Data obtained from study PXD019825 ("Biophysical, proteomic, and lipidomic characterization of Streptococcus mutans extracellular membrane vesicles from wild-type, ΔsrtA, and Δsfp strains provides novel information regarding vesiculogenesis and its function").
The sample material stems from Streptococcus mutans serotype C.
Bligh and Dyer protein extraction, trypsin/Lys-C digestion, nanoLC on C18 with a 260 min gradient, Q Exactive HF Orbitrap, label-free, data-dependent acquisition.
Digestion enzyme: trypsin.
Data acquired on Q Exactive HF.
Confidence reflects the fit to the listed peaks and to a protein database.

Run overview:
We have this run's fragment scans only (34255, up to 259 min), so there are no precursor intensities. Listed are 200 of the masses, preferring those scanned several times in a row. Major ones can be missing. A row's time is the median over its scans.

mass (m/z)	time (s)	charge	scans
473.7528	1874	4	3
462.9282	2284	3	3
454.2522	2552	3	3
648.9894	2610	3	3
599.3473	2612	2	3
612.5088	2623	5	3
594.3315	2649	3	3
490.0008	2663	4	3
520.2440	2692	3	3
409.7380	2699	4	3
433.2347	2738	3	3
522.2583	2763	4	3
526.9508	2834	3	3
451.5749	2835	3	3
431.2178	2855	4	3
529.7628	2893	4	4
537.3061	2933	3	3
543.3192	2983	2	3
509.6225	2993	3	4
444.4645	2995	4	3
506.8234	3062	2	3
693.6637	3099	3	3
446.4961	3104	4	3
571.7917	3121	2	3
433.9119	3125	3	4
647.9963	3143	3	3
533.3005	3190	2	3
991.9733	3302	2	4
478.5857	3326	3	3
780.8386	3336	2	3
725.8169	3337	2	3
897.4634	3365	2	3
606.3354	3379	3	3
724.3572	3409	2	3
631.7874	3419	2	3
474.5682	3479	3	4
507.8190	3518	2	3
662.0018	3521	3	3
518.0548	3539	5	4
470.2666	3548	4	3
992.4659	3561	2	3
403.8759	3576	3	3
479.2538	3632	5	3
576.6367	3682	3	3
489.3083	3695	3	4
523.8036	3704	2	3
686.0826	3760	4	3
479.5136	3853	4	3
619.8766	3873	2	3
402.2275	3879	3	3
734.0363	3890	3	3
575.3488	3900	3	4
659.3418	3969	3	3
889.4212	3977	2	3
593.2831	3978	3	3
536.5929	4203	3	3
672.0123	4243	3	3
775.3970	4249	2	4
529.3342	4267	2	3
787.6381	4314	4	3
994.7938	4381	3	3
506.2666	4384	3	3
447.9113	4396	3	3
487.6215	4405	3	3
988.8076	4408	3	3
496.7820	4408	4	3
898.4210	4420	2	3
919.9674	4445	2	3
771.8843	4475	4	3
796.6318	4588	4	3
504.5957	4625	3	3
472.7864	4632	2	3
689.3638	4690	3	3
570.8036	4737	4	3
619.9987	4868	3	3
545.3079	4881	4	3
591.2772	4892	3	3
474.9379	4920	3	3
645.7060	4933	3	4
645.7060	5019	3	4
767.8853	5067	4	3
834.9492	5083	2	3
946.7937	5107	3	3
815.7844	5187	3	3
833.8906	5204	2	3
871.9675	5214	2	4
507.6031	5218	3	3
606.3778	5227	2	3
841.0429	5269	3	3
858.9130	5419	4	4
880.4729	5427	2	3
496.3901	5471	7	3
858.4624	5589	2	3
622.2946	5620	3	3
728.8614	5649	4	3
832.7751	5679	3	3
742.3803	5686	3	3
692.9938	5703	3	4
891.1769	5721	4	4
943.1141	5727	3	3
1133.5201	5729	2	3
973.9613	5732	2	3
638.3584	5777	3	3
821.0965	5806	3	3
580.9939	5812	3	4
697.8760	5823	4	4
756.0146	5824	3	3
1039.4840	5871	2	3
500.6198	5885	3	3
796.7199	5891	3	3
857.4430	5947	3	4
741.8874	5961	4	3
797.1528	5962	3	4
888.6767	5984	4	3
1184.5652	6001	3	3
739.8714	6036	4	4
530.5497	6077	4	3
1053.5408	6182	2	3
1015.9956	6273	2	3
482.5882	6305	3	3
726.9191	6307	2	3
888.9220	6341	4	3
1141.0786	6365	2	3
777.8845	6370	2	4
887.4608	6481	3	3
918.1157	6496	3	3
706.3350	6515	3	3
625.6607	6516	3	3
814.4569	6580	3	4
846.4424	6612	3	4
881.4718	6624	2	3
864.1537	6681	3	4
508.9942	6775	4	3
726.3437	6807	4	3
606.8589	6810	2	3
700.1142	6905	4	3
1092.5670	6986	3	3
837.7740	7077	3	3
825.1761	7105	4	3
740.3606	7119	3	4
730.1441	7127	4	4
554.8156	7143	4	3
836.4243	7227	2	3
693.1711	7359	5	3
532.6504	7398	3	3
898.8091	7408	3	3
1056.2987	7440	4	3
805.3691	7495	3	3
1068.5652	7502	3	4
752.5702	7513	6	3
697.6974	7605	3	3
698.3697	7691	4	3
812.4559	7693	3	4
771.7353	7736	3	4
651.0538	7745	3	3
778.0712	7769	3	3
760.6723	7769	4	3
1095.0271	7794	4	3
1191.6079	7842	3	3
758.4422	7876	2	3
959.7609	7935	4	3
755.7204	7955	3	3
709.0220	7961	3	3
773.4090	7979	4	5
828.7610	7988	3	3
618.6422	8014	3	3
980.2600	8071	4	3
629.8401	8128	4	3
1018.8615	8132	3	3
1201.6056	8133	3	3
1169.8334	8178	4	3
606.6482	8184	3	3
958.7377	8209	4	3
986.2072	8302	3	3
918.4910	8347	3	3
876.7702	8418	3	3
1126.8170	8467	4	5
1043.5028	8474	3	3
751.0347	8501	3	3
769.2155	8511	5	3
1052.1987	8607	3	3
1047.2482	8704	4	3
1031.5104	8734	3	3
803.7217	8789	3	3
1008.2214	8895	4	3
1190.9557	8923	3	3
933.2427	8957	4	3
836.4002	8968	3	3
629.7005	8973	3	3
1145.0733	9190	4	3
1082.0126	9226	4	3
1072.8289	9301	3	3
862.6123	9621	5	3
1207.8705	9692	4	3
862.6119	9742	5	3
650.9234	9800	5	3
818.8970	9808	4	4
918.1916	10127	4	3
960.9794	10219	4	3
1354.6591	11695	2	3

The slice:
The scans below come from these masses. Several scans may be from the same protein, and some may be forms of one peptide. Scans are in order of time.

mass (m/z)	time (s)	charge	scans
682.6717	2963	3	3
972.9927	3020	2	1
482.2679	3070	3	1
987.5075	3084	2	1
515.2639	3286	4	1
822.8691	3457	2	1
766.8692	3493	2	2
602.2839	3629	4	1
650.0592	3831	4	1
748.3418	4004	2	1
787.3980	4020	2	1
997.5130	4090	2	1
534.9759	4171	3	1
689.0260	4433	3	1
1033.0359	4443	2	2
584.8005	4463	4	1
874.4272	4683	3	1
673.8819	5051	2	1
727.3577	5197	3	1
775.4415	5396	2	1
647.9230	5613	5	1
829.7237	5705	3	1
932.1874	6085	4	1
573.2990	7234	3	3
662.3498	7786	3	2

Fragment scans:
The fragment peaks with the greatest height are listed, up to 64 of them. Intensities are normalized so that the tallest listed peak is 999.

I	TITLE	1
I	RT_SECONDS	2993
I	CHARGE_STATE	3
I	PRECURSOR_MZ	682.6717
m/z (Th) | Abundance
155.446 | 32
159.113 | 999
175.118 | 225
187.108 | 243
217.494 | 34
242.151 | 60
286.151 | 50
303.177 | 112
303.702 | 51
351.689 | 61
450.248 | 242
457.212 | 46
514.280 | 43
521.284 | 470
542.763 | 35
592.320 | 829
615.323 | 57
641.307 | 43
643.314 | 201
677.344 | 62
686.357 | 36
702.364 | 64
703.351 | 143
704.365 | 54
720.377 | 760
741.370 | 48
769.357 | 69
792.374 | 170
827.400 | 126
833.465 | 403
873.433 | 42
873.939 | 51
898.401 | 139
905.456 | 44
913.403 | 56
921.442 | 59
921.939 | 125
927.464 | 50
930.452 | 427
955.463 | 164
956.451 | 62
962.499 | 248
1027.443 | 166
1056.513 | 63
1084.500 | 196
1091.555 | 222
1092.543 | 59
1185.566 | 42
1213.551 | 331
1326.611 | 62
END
Fragment assignments:
- y1, 175.118
- y2, 303.177
- y3, 450.248
- y4, 521.284
- y5, 592.320
- y6, 720.377
- y7, 833.465
- y8, 962.499
- y9, 1091.555
- y15^2+, 873.433
- y16^2+, 930.452
- b2, 187.108
- b5, 514.280
- b6, 643.314
- b8, 827.400
- b9, 955.463
- b10, 1084.500
- b10^2+, 542.763
- b11, 1213.551
- b12, 1326.611
- y2-17, 286.151
- y6-17, 703.351
- y16-18^2+, 921.442
- y16-17^2+, 921.939
- a2, 159.113
- a6, 615.323
- a9, 927.464
- a10, 1056.513
- int. LQ, 242.151
- int. NGRE, 457.212
- y15^2+ iso1, 873.939
Potential peptides:
1. SVNGREPSQEELQAAFQR - near certain
From: Uncharacterized protein (SMU_1644c, Q8DSW4)

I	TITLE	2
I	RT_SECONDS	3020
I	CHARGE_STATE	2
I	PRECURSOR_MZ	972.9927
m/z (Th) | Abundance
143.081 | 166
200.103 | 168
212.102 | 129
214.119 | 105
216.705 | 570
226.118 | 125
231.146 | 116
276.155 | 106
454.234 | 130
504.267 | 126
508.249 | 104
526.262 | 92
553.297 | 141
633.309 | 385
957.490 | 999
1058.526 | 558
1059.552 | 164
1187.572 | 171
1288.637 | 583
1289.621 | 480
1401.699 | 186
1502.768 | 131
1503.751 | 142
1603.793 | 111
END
Fragment assignments:
- y2, 276.155
- y4, 504.267
- y5, 633.309
- y8, 957.490
- y9, 1058.526
- y10, 1187.572
- y11, 1288.637
- y12, 1401.699
- y13, 1502.768
- y14, 1603.793
- b2, 143.081
- b3, 214.119
- b6-18, 526.262
- int. AQ, 200.103
- int. PQ, 226.118
- int. PQVEV, 553.297
Potential peptides:
1. AAAQTTLTETPQVEVEEK - near certain
From: Putative 40K cell wall protein (D4AHF2)

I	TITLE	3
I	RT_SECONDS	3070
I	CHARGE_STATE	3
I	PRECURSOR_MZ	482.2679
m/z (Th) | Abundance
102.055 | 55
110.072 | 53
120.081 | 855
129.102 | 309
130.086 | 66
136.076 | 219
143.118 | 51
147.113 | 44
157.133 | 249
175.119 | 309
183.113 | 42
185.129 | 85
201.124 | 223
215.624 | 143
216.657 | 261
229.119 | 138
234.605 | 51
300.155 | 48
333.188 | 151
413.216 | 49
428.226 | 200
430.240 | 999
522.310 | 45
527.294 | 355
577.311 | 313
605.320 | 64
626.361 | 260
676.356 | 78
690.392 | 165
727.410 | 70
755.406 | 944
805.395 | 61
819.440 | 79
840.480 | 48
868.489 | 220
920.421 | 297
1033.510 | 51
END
Fragment assignments:
- y1, 175.119
- y3, 333.188
- y4, 430.240
- y4^2+, 215.624
- y5, 577.311
- y6, 690.392
- y7, 819.440
- b4, 428.226
- b5, 527.294
- b6, 626.361
- b7, 755.406
- b8, 868.489
- y4-17, 413.216
- b2-17^2+, 120.081
- a7, 727.410
- int. VE-28, 201.124
- int. VE, 229.119
- Imm-E, 102.055
Potential peptides:
1. VRGDVVEIFPASR - near certain
From: UvrABC system protein B (uvrB, Q8CWX7)

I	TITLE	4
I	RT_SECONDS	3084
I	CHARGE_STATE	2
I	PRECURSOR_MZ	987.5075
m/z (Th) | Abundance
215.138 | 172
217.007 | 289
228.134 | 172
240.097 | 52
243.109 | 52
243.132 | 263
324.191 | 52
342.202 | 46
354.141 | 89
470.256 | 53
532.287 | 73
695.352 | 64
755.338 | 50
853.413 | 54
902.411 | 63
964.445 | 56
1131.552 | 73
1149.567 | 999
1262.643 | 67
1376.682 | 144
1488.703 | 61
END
Fragment assignments:
- y4, 532.287
- y5, 695.352
- y7, 853.413
- y10, 1149.567
- y11, 1262.643
- y12, 1376.682
- b2, 243.132
- b3, 342.202
- b4, 470.256
- y8-17, 964.445
- y10-18, 1131.552
- b3-18, 324.191
- a2, 215.138
- int. VQ, 228.134
- int. QN, 243.109
Potential peptides:
1. EIVQQNLPAQGTYHFTK - near certain
From: Putative 40K cell wall protein (D4AHF2)

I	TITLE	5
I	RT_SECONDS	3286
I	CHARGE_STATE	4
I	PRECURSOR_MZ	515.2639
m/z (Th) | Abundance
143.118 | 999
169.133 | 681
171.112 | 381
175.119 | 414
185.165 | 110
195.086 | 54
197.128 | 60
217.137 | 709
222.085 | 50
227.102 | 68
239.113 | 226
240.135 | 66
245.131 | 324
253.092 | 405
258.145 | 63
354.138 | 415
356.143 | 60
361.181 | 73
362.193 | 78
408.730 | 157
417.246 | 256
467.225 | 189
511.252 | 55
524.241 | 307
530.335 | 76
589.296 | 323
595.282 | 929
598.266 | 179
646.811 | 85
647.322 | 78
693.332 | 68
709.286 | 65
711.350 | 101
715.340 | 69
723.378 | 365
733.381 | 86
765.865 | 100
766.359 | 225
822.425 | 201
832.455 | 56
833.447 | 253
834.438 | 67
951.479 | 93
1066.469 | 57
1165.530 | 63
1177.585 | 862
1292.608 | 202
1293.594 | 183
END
Fragment assignments:
- y1, 175.119
- y3, 361.181
- y4, 524.241
- y5, 595.282
- y6, 723.378
- y6^2+, 362.193
- y8, 951.479
- y10, 1177.585
- y10^2+, 589.296
- y11, 1292.608
- y11^2+, 646.811
- y12^2+, 715.340
- y13^2+, 765.865
- b2, 171.112
- a2, 143.118
- int. LM-28, 217.137
- int. PE, 227.102
- int. TH, 239.113
- int. LM, 245.131
- int. HD, 253.092
- int. THD, 354.138
- int. PEE, 356.143
- int. ITHD, 467.225
Potential peptides:
1. AVLMITHDPEEVKAYADR - near certain
From: Zinc transport system ATP-binding protein AdcC (IGS65_008675, A0AAX1K1V0)

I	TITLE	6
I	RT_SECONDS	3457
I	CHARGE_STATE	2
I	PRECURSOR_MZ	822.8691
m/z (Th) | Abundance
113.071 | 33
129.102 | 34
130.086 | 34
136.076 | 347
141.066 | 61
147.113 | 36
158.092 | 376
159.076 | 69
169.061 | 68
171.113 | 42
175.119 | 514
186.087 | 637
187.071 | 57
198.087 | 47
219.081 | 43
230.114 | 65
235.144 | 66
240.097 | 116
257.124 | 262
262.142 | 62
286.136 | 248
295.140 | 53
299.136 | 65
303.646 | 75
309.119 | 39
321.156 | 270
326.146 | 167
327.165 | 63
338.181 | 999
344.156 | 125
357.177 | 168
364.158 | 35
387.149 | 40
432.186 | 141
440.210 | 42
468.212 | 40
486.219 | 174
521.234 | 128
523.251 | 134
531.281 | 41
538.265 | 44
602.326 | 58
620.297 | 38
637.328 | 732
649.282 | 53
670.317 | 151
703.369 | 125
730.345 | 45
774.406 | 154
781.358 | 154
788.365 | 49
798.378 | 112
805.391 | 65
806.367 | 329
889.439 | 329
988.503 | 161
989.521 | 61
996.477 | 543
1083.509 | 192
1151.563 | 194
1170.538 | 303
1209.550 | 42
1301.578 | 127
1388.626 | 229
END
Fragment assignments:
- y1, 147.113
- y2, 262.142
- y4, 523.251
- y5, 670.317
- y6, 798.378
- y8, 996.477
- y9, 1083.509
- y10, 1170.538
- y11, 1301.578
- y12, 1388.626
- b2, 186.087
- b3, 257.124
- b4, 344.156
- y1-18, 129.102
- y1-17, 130.086
- y6-17, 781.358
- b2-17, 169.061
- b3-17, 240.097
- b4-18, 326.146
- a2, 158.092
- int. AAS, 230.114
- int. PTQ, 327.165
Potential peptides:
1. NAASMSSPTQFNFDK - near certain
From: Putative 40K cell wall protein (D4AHF2)

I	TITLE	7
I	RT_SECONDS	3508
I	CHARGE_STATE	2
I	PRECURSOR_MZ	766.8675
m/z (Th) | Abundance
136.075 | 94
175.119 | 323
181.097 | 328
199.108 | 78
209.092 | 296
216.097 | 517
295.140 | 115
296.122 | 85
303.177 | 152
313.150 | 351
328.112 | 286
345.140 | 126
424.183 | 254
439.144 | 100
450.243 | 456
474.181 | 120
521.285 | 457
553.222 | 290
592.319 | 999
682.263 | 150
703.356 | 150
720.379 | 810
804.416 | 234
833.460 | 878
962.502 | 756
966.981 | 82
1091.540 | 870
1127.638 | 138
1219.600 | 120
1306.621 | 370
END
Compared with scan 1, this peptide measures about 513.27 Da lighter. The peaks in common include that scan's y2, y3, y4, y5, y6, y7, y8 and y9.
Fragment assignments:
- y1, 175.119
- y2, 303.177
- y3, 450.243
- y4, 521.285
- y5, 592.319
- y6, 720.379
- y7, 833.460
- y8, 962.502
- y9, 1091.540
- y10, 1219.600
- y11, 1306.621
- y6-17, 703.356
- b2-18, 209.092
- b3-18, 296.122
- b4-18, 424.183
- b5-18, 553.222
- b6-18, 682.263
- a2, 199.108
- int. SQ, 216.097
- int. PSQ-18, 295.140
- int. PSQ, 313.150
- int. SQE, 345.140
- int. SQEE, 474.181
Potential peptides:
1. EPSQEELQAAFQR - near certain
From: Uncharacterized protein (SMU_1644c, Q8DSW4)

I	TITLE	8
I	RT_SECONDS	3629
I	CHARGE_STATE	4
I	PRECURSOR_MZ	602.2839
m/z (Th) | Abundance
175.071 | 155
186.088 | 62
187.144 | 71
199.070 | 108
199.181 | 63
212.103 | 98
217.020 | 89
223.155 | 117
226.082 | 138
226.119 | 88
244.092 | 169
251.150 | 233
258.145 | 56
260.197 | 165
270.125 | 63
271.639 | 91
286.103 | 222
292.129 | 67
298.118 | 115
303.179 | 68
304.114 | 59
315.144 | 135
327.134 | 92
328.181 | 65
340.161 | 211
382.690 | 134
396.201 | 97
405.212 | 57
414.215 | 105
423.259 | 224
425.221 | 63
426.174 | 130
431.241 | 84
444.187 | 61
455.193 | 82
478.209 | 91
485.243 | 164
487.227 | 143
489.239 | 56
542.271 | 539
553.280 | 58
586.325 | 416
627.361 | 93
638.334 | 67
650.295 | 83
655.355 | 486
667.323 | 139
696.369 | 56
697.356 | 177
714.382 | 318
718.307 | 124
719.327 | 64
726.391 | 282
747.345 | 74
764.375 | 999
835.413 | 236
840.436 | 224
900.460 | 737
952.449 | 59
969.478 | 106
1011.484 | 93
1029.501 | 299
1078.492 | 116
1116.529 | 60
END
Fragment assignments:
- y2, 303.179
- y4, 489.239
- y6, 718.307
- b11^2+, 650.295
- b19^2+, 1116.529
- y3-18, 414.215
- b3-18, 298.118
Potential peptides:
1. NNSGNYHVHLYYLLDNGEQR - very likely
From: Putative 40K cell wall protein (D4AHF2)
Looks chimeric with: HLYQLANEAPNQFMK/3 at m/z 601.97, with b2 251.150, y3 425.221, b4 542.271, y4 553.280, b5 655.355, y5 667.323, b6 726.391, y6 764.375, y7 835.413, b7 840.436, b8 969.478, y9 1078.492

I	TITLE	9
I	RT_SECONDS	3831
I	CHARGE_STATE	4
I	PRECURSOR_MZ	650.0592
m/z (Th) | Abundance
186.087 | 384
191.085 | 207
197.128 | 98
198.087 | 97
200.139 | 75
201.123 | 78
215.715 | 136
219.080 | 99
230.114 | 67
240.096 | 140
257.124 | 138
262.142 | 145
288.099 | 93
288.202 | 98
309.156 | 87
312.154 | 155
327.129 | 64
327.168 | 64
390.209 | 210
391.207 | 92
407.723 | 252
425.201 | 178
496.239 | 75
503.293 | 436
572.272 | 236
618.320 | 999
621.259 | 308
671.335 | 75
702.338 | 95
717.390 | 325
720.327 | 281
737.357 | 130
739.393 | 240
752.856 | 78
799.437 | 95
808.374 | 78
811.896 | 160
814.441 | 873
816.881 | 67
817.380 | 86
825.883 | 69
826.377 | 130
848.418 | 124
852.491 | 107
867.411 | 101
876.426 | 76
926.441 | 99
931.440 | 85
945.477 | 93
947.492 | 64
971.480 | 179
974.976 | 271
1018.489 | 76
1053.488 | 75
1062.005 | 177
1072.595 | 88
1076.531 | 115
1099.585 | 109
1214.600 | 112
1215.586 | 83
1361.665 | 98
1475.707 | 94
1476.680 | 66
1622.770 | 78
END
Against scan 6, this peptide measures about 952.48 Da heavier. Shared peaks include that scan's b2, b3 and y2. Shifted by that mass: that scan's y1 to 1099.585 (y9 here), y4 to 1475.707 (y12 here), y5 to 1622.770 (y13 here).
Fragment assignments:
- y2, 262.142
- y3, 425.201
- y4, 572.272
- y5, 671.335
- y6, 799.437
- y8, 971.480
- y9, 1099.585
- y10, 1214.600
- y11, 1361.665
- y12, 1475.707
- y13, 1622.770
- y13^2+, 811.896
- y15^2+, 926.441
- y16^2+, 974.976
- y17^2+, 1018.489
- y18^2+, 1062.005
- b2, 186.087
- b3, 257.124
- y5-18^2+, 327.168
- y14-17^2+, 867.411
- y18-17^2+, 1053.488
- b3-17, 240.096
- b4-17, 327.129
- int. AAS, 230.114
Potential peptides:
1. NAASMSSPTQFNFDKGDKVFYDK - very likely
From: Putative 40K cell wall protein (D4AHF2)

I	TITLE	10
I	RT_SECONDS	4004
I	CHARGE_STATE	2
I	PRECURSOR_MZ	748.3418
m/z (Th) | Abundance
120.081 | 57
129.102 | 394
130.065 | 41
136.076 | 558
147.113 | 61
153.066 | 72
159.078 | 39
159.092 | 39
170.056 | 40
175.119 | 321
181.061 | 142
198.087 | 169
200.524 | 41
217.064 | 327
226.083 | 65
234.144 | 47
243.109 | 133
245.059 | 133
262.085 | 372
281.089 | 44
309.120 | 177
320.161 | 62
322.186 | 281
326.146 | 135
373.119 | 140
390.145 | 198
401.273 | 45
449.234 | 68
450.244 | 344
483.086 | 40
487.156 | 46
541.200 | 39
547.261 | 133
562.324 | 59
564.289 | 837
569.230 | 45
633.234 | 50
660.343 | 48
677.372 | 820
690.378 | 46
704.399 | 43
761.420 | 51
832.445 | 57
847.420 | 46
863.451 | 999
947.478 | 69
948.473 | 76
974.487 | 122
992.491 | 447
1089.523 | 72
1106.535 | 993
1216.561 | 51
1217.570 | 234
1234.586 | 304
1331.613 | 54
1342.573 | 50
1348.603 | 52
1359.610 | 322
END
Fragment assignments:
- y1, 175.119
- y2, 322.186
- y3, 450.244
- y4, 564.289
- y5, 677.372
- y6, 863.451
- y7, 992.491
- y8, 1106.535
- y9, 1234.586
- b2, 262.085
- b3, 390.145
- b5, 633.234
- y4-17, 547.261
- y5-17, 660.343
- y7-18, 974.487
- y8-17, 1089.523
- y9-17, 1217.570
- y10-17, 1331.613
- b2-64, 198.087
- b2-17, 245.059
- b3-64, 326.146
- b3-17, 373.119
- b4-17, 487.156
- b5-64, 569.230
- int. NQ, 243.109
- Imm-F, 120.081
- Imm-W, 159.092
Potential peptides:
1. M[Oxidation]NQNEWLNQFR - near certain
From: Uncharacterized protein (SMU_1644c, Q8DSW4)

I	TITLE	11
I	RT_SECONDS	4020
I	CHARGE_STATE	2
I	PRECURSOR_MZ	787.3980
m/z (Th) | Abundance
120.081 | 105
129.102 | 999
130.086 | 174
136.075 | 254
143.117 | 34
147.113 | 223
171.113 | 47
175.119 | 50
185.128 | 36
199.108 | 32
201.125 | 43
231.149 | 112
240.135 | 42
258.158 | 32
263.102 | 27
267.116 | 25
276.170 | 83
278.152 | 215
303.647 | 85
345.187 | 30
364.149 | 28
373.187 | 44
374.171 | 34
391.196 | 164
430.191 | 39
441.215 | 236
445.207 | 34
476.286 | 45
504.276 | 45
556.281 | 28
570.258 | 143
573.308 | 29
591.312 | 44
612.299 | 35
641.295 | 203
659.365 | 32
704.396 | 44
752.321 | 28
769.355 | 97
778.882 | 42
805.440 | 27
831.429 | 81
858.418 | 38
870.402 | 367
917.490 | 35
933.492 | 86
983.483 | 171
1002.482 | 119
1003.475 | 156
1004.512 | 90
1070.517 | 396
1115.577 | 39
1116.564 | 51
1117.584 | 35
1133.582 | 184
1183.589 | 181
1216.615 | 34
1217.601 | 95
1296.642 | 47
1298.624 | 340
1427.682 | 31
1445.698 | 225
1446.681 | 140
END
Fragment assignments:
- y1, 147.113
- y2, 278.152
- y3, 441.215
- y4, 570.258
- y5, 641.295
- y6, 769.355
- y7, 870.402
- y8, 983.483
- y9, 1070.517
- y10, 1183.589
- y11, 1298.624
- y12, 1445.698
- b2, 276.170
- b3, 391.196
- b4, 504.276
- b5, 591.312
- b6, 704.396
- b7, 805.440
- b10, 1133.582
- b11, 1296.642
- b12, 1427.682
- y1-18, 129.102
- y1-17, 130.086
- y6-17, 752.321
- b2-18, 258.158
- b3-18, 373.187
- b3-17, 374.171
- b5-18, 573.308
- b10-18, 1115.577
- b10-17, 1116.564
- a4, 476.286
- precursor-17^2+, 778.882
- int. FD, 263.102
- int. AEY, 364.149
- int. TQAE, 430.191
- Imm-F, 120.081
- Imm-Y, 136.075
Potential peptides:
1. KFDLSITQAEYMK - near certain
From: Uncharacterized protein (SMU_1644c, Q8DSW4)

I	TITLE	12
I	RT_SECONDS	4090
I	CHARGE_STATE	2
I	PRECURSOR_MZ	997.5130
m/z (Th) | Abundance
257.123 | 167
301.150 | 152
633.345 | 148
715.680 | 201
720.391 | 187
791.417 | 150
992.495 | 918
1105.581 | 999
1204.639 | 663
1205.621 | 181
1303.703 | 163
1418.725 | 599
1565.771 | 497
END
Fragment assignments:
- y6, 633.345
- y7, 720.391
- y8, 791.417
- y10, 992.495
- y11, 1105.581
- y12, 1204.639
- y13, 1303.703
- y14, 1418.725
- y15, 1565.771
- b3, 301.150
- int. QQ, 257.123
Potential peptides:
1. TAQQFDVVISNASSTQGIK - near certain
From: a variant or close relative of Putative 40K cell wall protein (D4AHF2)

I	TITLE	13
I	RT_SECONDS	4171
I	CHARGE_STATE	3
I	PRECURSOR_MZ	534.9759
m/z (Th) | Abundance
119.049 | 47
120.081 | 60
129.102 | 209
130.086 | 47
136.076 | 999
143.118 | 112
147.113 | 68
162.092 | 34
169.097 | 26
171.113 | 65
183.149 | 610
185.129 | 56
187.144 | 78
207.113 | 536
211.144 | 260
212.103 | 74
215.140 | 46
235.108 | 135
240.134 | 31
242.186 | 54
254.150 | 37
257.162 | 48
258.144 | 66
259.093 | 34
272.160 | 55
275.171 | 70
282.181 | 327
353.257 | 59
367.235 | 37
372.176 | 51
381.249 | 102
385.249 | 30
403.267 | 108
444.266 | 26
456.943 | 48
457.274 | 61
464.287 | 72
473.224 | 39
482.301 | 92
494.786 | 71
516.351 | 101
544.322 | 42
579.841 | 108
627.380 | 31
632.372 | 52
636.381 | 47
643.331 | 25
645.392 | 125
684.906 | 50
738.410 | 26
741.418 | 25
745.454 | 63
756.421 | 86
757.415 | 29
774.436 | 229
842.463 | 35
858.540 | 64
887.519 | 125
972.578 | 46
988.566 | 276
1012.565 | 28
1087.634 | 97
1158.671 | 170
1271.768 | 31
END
Fragment assignments:
- y1, 147.113
- y2, 275.171
- y3, 403.267
- y4, 516.351
- y5, 645.392
- y6, 774.436
- y7, 887.519
- y7^2+, 444.266
- y8, 988.566
- y8^2+, 494.786
- y9, 1087.634
- y9^2+, 544.322
- y10, 1158.671
- y10^2+, 579.841
- y11, 1271.768
- y11^2+, 636.381
- y12^2+, 684.906
- y12^3+, 456.943
- b2, 235.108
- y1-18, 129.102
- y1-17, 130.086
- y2-18, 257.162
- y2-17, 258.144
- y5-18, 627.380
- y6-18, 756.421
- y6-17, 757.415
- a2, 207.113
- int. AV-28, 143.118
- int. AP, 169.097
- int. AV, 171.113
- int. PI-28, 183.149
- int. IA, 185.129
- int. TI-28, 187.144
- int. PI, 211.144
- int. TI, 215.140
- int. LK, 242.186
- int. AVT-18, 254.150
- int. EE, 259.093
- int. AVT, 272.160
- int. API, 282.181
- int. IEE, 372.176
- int. PIAV, 381.249
- int. TIEE, 473.224
- int. PIAVT, 482.301
- Imm-Y, 136.076
- y12^3+ iso1, 457.274
Potential peptides:
1. YAPIAVTIEELKQK - near certain
From: Putative 40K cell wall protein (D4AHF2)

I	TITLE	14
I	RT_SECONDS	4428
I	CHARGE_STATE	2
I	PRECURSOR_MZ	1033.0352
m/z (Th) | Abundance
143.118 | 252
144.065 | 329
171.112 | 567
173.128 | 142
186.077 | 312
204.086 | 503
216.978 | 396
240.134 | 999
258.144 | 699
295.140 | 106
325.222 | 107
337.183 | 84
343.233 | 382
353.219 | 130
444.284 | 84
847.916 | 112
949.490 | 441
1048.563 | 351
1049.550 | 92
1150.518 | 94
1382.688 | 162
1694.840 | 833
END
Fragment assignments:
- y3, 343.233
- y4, 444.284
- y8, 949.490
- y9, 1048.563
- y12, 1382.688
- y15, 1694.840
- y15^2+, 847.916
- b2, 171.112
- b3, 258.144
- y3-18, 325.222
- b3-18, 240.134
- b4-18, 353.219
- a2, 143.118
Potential peptides:
1. AVSIPSQGNYVFQETTPVK - very likely
From: Putative 40K cell wall protein (D4AHF2)

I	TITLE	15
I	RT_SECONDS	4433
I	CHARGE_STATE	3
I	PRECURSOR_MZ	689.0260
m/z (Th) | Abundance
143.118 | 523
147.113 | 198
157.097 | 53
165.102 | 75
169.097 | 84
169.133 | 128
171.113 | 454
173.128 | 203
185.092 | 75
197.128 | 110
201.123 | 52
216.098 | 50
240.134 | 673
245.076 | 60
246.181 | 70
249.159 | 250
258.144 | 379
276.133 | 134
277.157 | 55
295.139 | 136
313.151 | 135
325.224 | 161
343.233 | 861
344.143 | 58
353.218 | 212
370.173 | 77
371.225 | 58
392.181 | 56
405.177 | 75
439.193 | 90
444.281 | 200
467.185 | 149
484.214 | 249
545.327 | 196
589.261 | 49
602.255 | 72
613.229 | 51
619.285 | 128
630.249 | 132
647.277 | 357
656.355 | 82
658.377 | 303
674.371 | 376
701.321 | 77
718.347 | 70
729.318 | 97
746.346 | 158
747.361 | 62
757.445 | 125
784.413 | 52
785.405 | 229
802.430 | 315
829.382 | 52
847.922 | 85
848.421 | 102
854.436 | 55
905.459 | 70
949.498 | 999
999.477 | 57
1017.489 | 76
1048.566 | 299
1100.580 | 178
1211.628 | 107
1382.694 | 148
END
Same neutral mass as scan 14, at another charge and at about the same time. The peaks in common include that scan's b2, b3, y3, y4, y8, y9, y12 and y15^2+.
Fragment assignments:
- y1, 147.113
- y2, 246.181
- y3, 343.233
- y4, 444.281
- y5, 545.327
- y6, 674.371
- y7, 802.430
- y8, 949.498
- y9, 1048.566
- y10, 1211.628
- y12, 1382.694
- y15^2+, 847.922
- b2, 171.113
- b3, 258.144
- b4, 371.225
- b9, 854.436
- y3-18, 325.224
- y6-18, 656.355
- y7-18, 784.413
- y7-17, 785.405
- y13-17^2+, 747.361
- b3-18, 240.134
- b4-18, 353.218
- a2, 143.118
- int. PS-28, 157.097
- int. PV-28, 169.133
- int. SI-28, 173.128
- int. PS, 185.092
- int. PV, 197.128
- int. SI, 201.123
- int. SQ, 216.098
- int. FQ, 276.133
- int. PSQ-18, 295.139
- int. PSQ, 313.151
- int. PSQG, 370.173
- int. FQE, 405.177
- int. PSQGN, 484.214
- int. PSQGNY, 647.277
- y15^2+ iso1, 848.421
Potential peptides:
1. AVSIPSQGNYVFQETTPVK - near certain
From: Putative 40K cell wall protein (D4AHF2)

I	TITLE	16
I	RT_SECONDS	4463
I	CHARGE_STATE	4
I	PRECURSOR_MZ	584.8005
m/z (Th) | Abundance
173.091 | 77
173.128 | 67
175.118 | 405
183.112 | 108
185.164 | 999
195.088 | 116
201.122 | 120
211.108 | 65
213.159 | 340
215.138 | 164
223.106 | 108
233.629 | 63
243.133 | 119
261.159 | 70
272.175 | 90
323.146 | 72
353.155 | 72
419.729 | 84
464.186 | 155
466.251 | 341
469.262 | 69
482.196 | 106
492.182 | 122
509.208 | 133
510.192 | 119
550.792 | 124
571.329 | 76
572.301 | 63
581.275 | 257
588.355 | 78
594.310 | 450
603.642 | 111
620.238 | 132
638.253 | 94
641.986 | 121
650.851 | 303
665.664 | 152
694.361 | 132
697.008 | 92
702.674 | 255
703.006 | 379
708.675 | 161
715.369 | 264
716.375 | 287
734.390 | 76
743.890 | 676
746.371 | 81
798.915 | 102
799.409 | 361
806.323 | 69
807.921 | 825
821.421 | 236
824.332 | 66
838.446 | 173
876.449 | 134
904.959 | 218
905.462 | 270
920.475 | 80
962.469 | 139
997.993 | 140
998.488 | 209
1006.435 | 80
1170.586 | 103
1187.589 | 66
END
Fragment assignments:
- y1, 175.118
- y5, 588.355
- y7, 838.446
- y7^2+, 419.729
- y8^2+, 469.262
- y9^2+, 550.792
- y10^2+, 594.310
- y11^2+, 650.851
- y12^2+, 743.890
- y13^2+, 807.921
- y14^2+, 876.449
- y15^2+, 904.959
- y15^3+, 603.642
- y16^2+, 962.469
- y16^3+, 641.986
- y17^2+, 997.993
- y17^3+, 665.664
- y18^3+, 708.675
- y19^3+, 746.371
- b2, 213.159
- y5-17, 571.329
- y6-17, 734.390
- y7-17, 821.421
- y10-17, 1170.586
- y13-18^2+, 798.915
- y13-17^2+, 799.409
- a2, 185.164
- int. IS-28, 173.128
- int. IS-18, 183.112
- int. GH, 195.088
- int. IS, 201.122
- int. LE-28, 215.138
- int. LE, 243.133
- int. GHQ, 323.146
- y15^2+ iso1, 905.462
- y17^2+ iso1, 998.488
Potential peptides:
1. VLEADGHQWISYVSYSGIRR - near certain
From: Putative 40K cell wall protein (D4AHF2)

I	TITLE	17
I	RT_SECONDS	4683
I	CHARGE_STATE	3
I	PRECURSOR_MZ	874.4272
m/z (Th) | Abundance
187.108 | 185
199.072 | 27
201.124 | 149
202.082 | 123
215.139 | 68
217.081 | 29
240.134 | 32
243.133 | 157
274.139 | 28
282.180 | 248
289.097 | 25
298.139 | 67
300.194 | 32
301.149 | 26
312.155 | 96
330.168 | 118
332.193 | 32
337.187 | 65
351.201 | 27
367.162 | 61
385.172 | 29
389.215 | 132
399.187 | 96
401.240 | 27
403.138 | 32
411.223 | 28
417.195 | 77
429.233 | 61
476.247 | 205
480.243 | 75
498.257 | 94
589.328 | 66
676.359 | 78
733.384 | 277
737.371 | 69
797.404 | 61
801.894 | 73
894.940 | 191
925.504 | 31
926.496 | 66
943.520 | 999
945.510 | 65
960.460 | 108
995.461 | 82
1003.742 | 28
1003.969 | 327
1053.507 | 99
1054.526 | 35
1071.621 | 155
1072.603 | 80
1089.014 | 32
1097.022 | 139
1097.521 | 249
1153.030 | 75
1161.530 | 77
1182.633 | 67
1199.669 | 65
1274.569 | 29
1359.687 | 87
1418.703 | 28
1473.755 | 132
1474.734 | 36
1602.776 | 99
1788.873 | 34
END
Fragment assignments: no ion series assigned
Potential peptides: unknown

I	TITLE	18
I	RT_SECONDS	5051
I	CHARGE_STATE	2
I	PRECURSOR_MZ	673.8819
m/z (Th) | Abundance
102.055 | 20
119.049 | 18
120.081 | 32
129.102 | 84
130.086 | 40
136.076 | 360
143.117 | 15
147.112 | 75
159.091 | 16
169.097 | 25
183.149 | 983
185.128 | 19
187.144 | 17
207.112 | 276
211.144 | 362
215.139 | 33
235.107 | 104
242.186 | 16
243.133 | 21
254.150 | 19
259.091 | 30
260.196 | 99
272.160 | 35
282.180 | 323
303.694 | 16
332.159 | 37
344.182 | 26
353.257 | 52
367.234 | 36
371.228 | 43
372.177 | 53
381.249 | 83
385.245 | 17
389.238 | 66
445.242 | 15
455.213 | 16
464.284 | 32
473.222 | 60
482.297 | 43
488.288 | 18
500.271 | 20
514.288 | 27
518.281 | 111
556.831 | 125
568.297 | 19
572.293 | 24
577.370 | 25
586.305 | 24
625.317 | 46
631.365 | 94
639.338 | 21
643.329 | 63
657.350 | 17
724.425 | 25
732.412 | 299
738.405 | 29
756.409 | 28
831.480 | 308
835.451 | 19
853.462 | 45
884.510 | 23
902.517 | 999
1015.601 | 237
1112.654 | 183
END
Relative to scan 13, this peptide measures about 256.16 Da lighter. Recurring here: scan 13's b2 and y1. Moved by the same mass: scan 13's y4 to 260.196 (y2 here), y5 to 389.238 (y3 here), y6 to 518.281 (y4 here), y7 to 631.365 (y5 here), y8 to 732.412 (y6 here).
Fragment assignments:
- y1, 147.112
- y2, 260.196
- y3, 389.238
- y4, 518.281
- y5, 631.365
- y6, 732.412
- y7, 831.480
- y8, 902.517
- y9, 1015.601
- y10, 1112.654
- y10^2+, 556.831
- b2, 235.107
- b3, 332.159
- b4, 445.242
- y1-18, 129.102
- y1-17, 130.086
- y2-18, 242.186
- y3-18, 371.228
- y4-18, 500.271
- y8-18, 884.510
- a2, 207.112
- int. AP, 169.097
- int. PI-28, 183.149
- int. IA, 185.128
- int. TI-28, 187.144
- int. PI, 211.144
- int. TI, 215.139
- int. IE, 243.133
- int. AVT-18, 254.150
- int. EE, 259.091
- int. AVT, 272.160
- int. API, 282.180
- int. TIE, 344.182
- int. IEE, 372.177
- int. PIAV, 381.249
- int. IAVT, 385.245
- int. TIEE, 473.222
- int. PIAVT, 482.297
- Imm-E, 102.055
- Imm-Y, 136.076
Potential peptides:
1. YAPIAVTIEELK - near certain
From: Putative 40K cell wall protein (D4AHF2)

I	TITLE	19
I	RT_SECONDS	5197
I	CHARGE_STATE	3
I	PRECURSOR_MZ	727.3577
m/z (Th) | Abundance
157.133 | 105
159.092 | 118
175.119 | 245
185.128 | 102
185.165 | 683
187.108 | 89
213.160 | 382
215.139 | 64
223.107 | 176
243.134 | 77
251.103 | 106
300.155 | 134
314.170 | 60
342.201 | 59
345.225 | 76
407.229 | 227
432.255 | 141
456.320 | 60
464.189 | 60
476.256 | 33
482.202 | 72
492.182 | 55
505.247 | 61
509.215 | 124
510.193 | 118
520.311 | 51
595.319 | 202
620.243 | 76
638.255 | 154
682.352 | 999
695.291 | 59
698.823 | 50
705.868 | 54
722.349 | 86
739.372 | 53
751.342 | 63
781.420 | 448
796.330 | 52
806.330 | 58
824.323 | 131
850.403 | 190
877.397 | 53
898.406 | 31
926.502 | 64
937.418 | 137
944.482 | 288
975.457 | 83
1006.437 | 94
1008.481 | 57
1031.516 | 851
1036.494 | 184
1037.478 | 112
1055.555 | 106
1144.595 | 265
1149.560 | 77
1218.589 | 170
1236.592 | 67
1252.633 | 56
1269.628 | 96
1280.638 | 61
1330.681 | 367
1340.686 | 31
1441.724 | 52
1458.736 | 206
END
Fragment assignments:
- y1, 175.119
- y3, 345.225
- y4, 432.255
- y5, 595.319
- y6, 682.352
- y7, 781.420
- y8, 944.482
- y9, 1031.516
- y10, 1144.595
- y11, 1330.681
- y12, 1458.736
- b2, 213.160
- b3, 342.201
- b7, 722.349
- b8, 850.403
- b9, 1036.494
- b10, 1149.560
- b11, 1236.592
- y12-17, 1441.724
- y17-18^2+, 975.457
- b11-18, 1218.589
- a2, 185.165
- int. VS, 187.108
- int. LE-28, 215.139
- int. SY-28, 223.107
- int. LE, 243.134
- int. SY, 251.103
- int. LEA, 314.170
- Imm-W, 159.092
Potential peptides:
1. VLEADGHQWISYVSYSGIR - very likely
From: Putative 40K cell wall protein (D4AHF2)

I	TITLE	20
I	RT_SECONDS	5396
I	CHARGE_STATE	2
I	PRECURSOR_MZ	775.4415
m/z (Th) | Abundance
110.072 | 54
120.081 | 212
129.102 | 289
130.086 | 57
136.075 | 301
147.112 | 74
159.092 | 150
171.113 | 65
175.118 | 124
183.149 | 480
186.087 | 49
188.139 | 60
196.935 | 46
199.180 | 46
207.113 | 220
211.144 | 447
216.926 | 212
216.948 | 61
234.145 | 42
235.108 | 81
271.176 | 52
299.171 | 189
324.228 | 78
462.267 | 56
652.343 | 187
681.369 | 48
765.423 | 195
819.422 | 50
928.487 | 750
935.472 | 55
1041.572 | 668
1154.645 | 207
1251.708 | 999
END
Fragment assignments:
- y1, 175.118
- y5, 652.343
- y6, 765.423
- y7, 928.487
- y8, 1041.572
- y9, 1154.645
- y10, 1251.708
- b2, 171.113
- b3, 299.171
- a3, 271.176
- int. PI-28, 183.149
- int. GQ, 186.087
- int. PI, 211.144
- int. PII, 324.228
- Imm-Y, 136.075
Potential peptides:
1. IGQPIIYINSLYR - near certain
From: Uncharacterized protein (Q93D99)

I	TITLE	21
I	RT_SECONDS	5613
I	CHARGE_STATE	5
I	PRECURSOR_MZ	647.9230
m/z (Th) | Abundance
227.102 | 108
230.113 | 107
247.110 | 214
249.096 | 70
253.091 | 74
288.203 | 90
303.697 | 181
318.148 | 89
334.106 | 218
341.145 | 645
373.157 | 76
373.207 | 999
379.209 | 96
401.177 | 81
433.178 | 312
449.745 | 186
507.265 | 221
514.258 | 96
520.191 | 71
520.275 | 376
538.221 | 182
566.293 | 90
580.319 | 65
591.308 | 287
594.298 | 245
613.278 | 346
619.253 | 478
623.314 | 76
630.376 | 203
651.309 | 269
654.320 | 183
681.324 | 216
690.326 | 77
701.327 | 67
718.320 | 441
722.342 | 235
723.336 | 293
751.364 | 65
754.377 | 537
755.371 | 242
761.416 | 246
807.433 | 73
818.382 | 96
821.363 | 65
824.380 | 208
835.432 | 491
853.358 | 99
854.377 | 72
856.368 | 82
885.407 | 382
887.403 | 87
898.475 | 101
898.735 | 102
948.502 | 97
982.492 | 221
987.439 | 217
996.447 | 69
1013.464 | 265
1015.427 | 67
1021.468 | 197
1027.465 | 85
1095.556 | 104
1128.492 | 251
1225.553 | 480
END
Fragment assignments:
- y6, 630.376
- y7, 761.416
- y8, 898.475
- y8^2+, 449.745
- y9^2+, 514.258
- y14^2+, 818.382
- y18^2+, 1021.468
- y18^3+, 681.324
Potential peptides:
1. VLGEVDHLAIFPATHFMTNDEHMEVAIAK - toss-up
From: UvrABC system protein B (uvrB, Q8CWX7), if the peptide is right
Looks chimeric with: VM[Oxidation]ADWVPDQMYAFPEK/3 at m/z 648.29, with b2 247.110, b3 318.148, y3 373.207, y4 520.275, y5 591.308, b5 619.253, b6 718.320, y7 885.407, y8 1013.464, y9 1128.492, y10 1225.553

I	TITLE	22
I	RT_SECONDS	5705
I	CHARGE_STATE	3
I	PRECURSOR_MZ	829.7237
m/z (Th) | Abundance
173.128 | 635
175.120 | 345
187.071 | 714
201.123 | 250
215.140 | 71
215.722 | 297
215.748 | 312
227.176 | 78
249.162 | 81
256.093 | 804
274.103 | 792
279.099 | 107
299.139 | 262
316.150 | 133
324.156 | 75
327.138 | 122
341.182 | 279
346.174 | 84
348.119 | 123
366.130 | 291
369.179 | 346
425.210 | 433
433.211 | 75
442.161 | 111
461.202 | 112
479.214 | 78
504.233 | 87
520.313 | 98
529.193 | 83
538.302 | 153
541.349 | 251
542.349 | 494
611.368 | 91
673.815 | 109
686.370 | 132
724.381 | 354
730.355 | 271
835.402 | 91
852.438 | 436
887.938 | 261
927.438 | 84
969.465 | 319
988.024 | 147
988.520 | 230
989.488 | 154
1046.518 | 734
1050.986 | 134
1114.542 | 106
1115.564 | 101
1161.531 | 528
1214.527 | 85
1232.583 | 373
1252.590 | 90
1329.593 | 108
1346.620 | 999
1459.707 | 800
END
Fragment assignments:
- y1, 175.120
- y3, 425.210
- y4, 538.302
- y5, 724.381
- y6, 852.438
- y7, 989.488
- y8, 1046.518
- y9, 1161.531
- y10, 1232.583
- y11, 1346.620
- y11^2+, 673.815
- y12, 1459.707
- y12^2+, 730.355
- y15^2+, 887.938
- y16^2+, 969.465
- y17^2+, 1050.986
- b2, 187.071
- b3, 274.103
- y6-17, 835.402
- y11-17, 1329.593
- b3-18, 256.093
- b4-18, 369.179
- int. SI-28, 173.128
- int. SI, 201.123
- int. IL, 227.176
- int. YD, 279.099
- int. DSI, 316.150
- int. YDS-18, 348.119
- int. YDS, 366.130
- int. YYD, 442.161
- int. YDSI, 479.214
- int. YYDS, 529.193
Potential peptides:
1. GESIYYDSILNADGHQWISYR - near certain
From: Putative 40K cell wall protein (D4AHF2)

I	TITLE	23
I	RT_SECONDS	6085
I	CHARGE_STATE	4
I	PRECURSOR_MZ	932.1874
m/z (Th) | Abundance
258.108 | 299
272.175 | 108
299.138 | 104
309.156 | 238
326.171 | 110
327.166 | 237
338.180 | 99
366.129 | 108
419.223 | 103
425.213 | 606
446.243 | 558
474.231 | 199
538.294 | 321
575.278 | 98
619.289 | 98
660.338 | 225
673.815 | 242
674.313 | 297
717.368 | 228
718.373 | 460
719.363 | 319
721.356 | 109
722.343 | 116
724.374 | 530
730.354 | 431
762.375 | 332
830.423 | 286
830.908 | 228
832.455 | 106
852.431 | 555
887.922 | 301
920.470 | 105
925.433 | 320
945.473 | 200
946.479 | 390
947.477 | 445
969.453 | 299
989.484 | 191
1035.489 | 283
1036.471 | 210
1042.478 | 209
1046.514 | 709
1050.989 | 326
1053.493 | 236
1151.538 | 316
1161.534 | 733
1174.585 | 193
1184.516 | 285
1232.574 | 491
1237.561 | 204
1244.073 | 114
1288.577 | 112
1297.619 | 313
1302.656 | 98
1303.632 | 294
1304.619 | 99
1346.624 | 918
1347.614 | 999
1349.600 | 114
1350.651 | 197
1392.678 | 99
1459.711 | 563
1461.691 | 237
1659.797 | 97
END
Against scan 22, the neutral mass is about 1238.57 Da heavier. Recurring here: scan 22's y10, y11, y11^2+, y12, y12^2+, y15^2+, y16^2+ and y17^2+.
Fragment assignments:
- y2, 338.180
- y3, 425.213
- y4, 538.294
- y5, 724.374
- y6, 852.431
- y7, 989.484
- y8, 1046.514
- y9, 1161.534
- y10, 1232.574
- y11, 1346.624
- y11^2+, 673.815
- y12, 1459.711
- y12^2+, 730.354
- y14, 1659.797
- y14^2+, 830.423
- y15^2+, 887.922
- y16^2+, 969.453
- y17^2+, 1050.989
- y21^2+, 1244.073
- y12-18^2+, 721.356
- y17-17^2+, 1042.478
- b3-18, 258.108
- int. PTQ-18, 309.156
- int. PTQ, 327.166
- int. YDS, 366.129
- int. PTQF, 474.231
- int. PTQFT, 575.278
- int. PTQFTF, 722.343
- y11^2+ iso1, 674.313
Potential peptides:
1. TSSPTQFTFNKGESIYYDSILNADGHQWISYR - very likely
From: Putative 40K cell wall protein (D4AHF2)

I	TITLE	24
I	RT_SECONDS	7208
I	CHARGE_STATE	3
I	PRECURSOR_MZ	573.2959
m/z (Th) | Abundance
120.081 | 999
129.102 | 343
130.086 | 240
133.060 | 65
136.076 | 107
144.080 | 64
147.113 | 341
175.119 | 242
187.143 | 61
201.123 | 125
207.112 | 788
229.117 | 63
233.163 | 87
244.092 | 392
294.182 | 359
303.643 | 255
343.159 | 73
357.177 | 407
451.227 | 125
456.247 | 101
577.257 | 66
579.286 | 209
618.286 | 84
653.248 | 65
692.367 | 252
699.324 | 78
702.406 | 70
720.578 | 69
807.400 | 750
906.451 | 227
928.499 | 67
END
Fragment assignments:
- y1, 175.119
- y3, 451.227
- y4, 579.286
- y5, 692.367
- y6, 807.400
- y7, 906.451
- b2, 244.092
- b3, 357.177
- b6, 699.324
- int. DL-28, 201.123
- int. DL, 229.117
- int. LND, 343.159
- int. LLND, 456.247
- Imm-F, 120.081
Potential peptides:
1. DQLLNDLVDIQFER - near certain
From: UvrABC system protein B (uvrB, Q8CWX7)

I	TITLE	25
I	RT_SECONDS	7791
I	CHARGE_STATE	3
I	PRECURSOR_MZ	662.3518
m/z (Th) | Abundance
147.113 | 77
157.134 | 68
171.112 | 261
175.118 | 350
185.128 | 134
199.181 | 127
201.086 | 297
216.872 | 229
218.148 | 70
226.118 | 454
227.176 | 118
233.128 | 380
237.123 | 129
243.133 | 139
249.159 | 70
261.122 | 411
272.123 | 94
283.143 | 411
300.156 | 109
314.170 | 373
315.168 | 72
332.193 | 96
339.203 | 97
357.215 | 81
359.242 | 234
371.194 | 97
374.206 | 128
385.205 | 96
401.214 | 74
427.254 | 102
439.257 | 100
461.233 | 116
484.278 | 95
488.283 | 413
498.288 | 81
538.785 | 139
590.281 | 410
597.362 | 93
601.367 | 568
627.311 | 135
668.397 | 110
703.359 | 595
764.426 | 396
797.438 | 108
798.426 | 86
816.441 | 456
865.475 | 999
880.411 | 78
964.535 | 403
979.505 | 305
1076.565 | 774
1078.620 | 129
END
Fragment assignments: no ion series assigned
Potential peptides: unidentified
Several fragments fit a peptide of similar m/z: VAEALLAELPYILEENAK/3 at m/z 662.70, with y1 147.113, b2 171.112, y2 218.148, b3 300.156, y3 332.193, b4 371.194, y4 461.233, b5 484.278, y5 590.281, b6 597.362, b7 668.397, y6 703.359, b8 797.438, y7 816.441, y8 979.505, y9 1076.565

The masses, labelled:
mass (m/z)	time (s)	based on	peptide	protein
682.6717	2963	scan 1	SVNGREPSQEELQAAFQR	Uncharacterized protein (Q8DSW4)
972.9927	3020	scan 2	AAAQTTLTETPQVEVEEK	Putative 40K cell wall protein (D4AHF2)
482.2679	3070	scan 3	VRGDVVEIFPASR	uvrB
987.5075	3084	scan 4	EIVQQNLPAQGTYHFTK	Putative 40K cell wall protein (D4AHF2)
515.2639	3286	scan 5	AVLMITHDPEEVKAYADR	Zinc transport system ATP-binding protein AdcC (A0AAX1K1V0)
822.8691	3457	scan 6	NAASMSSPTQFNFDK	Putative 40K cell wall protein (D4AHF2)
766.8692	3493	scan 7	EPSQEELQAAFQR	Uncharacterized protein (Q8DSW4)
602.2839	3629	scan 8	NNSGNYHVHLYYLLDNGEQR	Putative 40K cell wall protein (D4AHF2)
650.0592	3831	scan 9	NAASMSSPTQFNFDKGDKVFYDK	Putative 40K cell wall protein (D4AHF2)
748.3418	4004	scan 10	M[Oxidation]NQNEWLNQFR	Uncharacterized protein (Q8DSW4)
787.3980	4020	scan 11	KFDLSITQAEYMK	Uncharacterized protein (Q8DSW4)
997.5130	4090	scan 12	TAQQFDVVISNASSTQGIK	a variant or close relative of Putative 40K cell wall protein (D4AHF2)
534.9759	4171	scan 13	YAPIAVTIEELKQK	Putative 40K cell wall protein (D4AHF2)
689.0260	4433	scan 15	AVSIPSQGNYVFQETTPVK	Putative 40K cell wall protein (D4AHF2)
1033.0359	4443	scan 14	AVSIPSQGNYVFQETTPVK	Putative 40K cell wall protein (D4AHF2)
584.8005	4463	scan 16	VLEADGHQWISYVSYSGIRR	Putative 40K cell wall protein (D4AHF2)
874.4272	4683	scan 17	not assigned	-
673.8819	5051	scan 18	YAPIAVTIEELK	Putative 40K cell wall protein (D4AHF2)
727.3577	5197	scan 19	VLEADGHQWISYVSYSGIR	Putative 40K cell wall protein (D4AHF2)
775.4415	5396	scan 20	IGQPIIYINSLYR	Uncharacterized protein (Q93D99)
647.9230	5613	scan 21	VLGEVDHLAIFPATHFMTNDEHMEVAIAK (uncertain)	uvrB, if the peptide is right
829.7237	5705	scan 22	GESIYYDSILNADGHQWISYR	Putative 40K cell wall protein (D4AHF2)
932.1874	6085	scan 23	TSSPTQFTFNKGESIYYDSILNADGHQWISYR	Putative 40K cell wall protein (D4AHF2)
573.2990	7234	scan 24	DQLLNDLVDIQFER	uvrB
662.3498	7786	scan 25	not assigned	-

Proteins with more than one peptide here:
- Scans 1, 7, 10 and 11: 4 peptides of Uncharacterized protein (SMU_1644c, Q8DSW4). These scans cover residues 1-29 and 156-168 of its 267 residues.
- Scans 2, 4, 6, 8, 9, 12, 13, 14, 15, 16, 18, 19, 22 and 23: 13 peptides of Putative 40K cell wall protein (D4AHF2) or of its close relatives.
- Scans 3 and 24: 2 peptides of UvrABC system protein B (uvrB, Q8CWX7). These scans cover residues 175-188 and 200-212 of its 663 residues. Scan 21 may belong here too.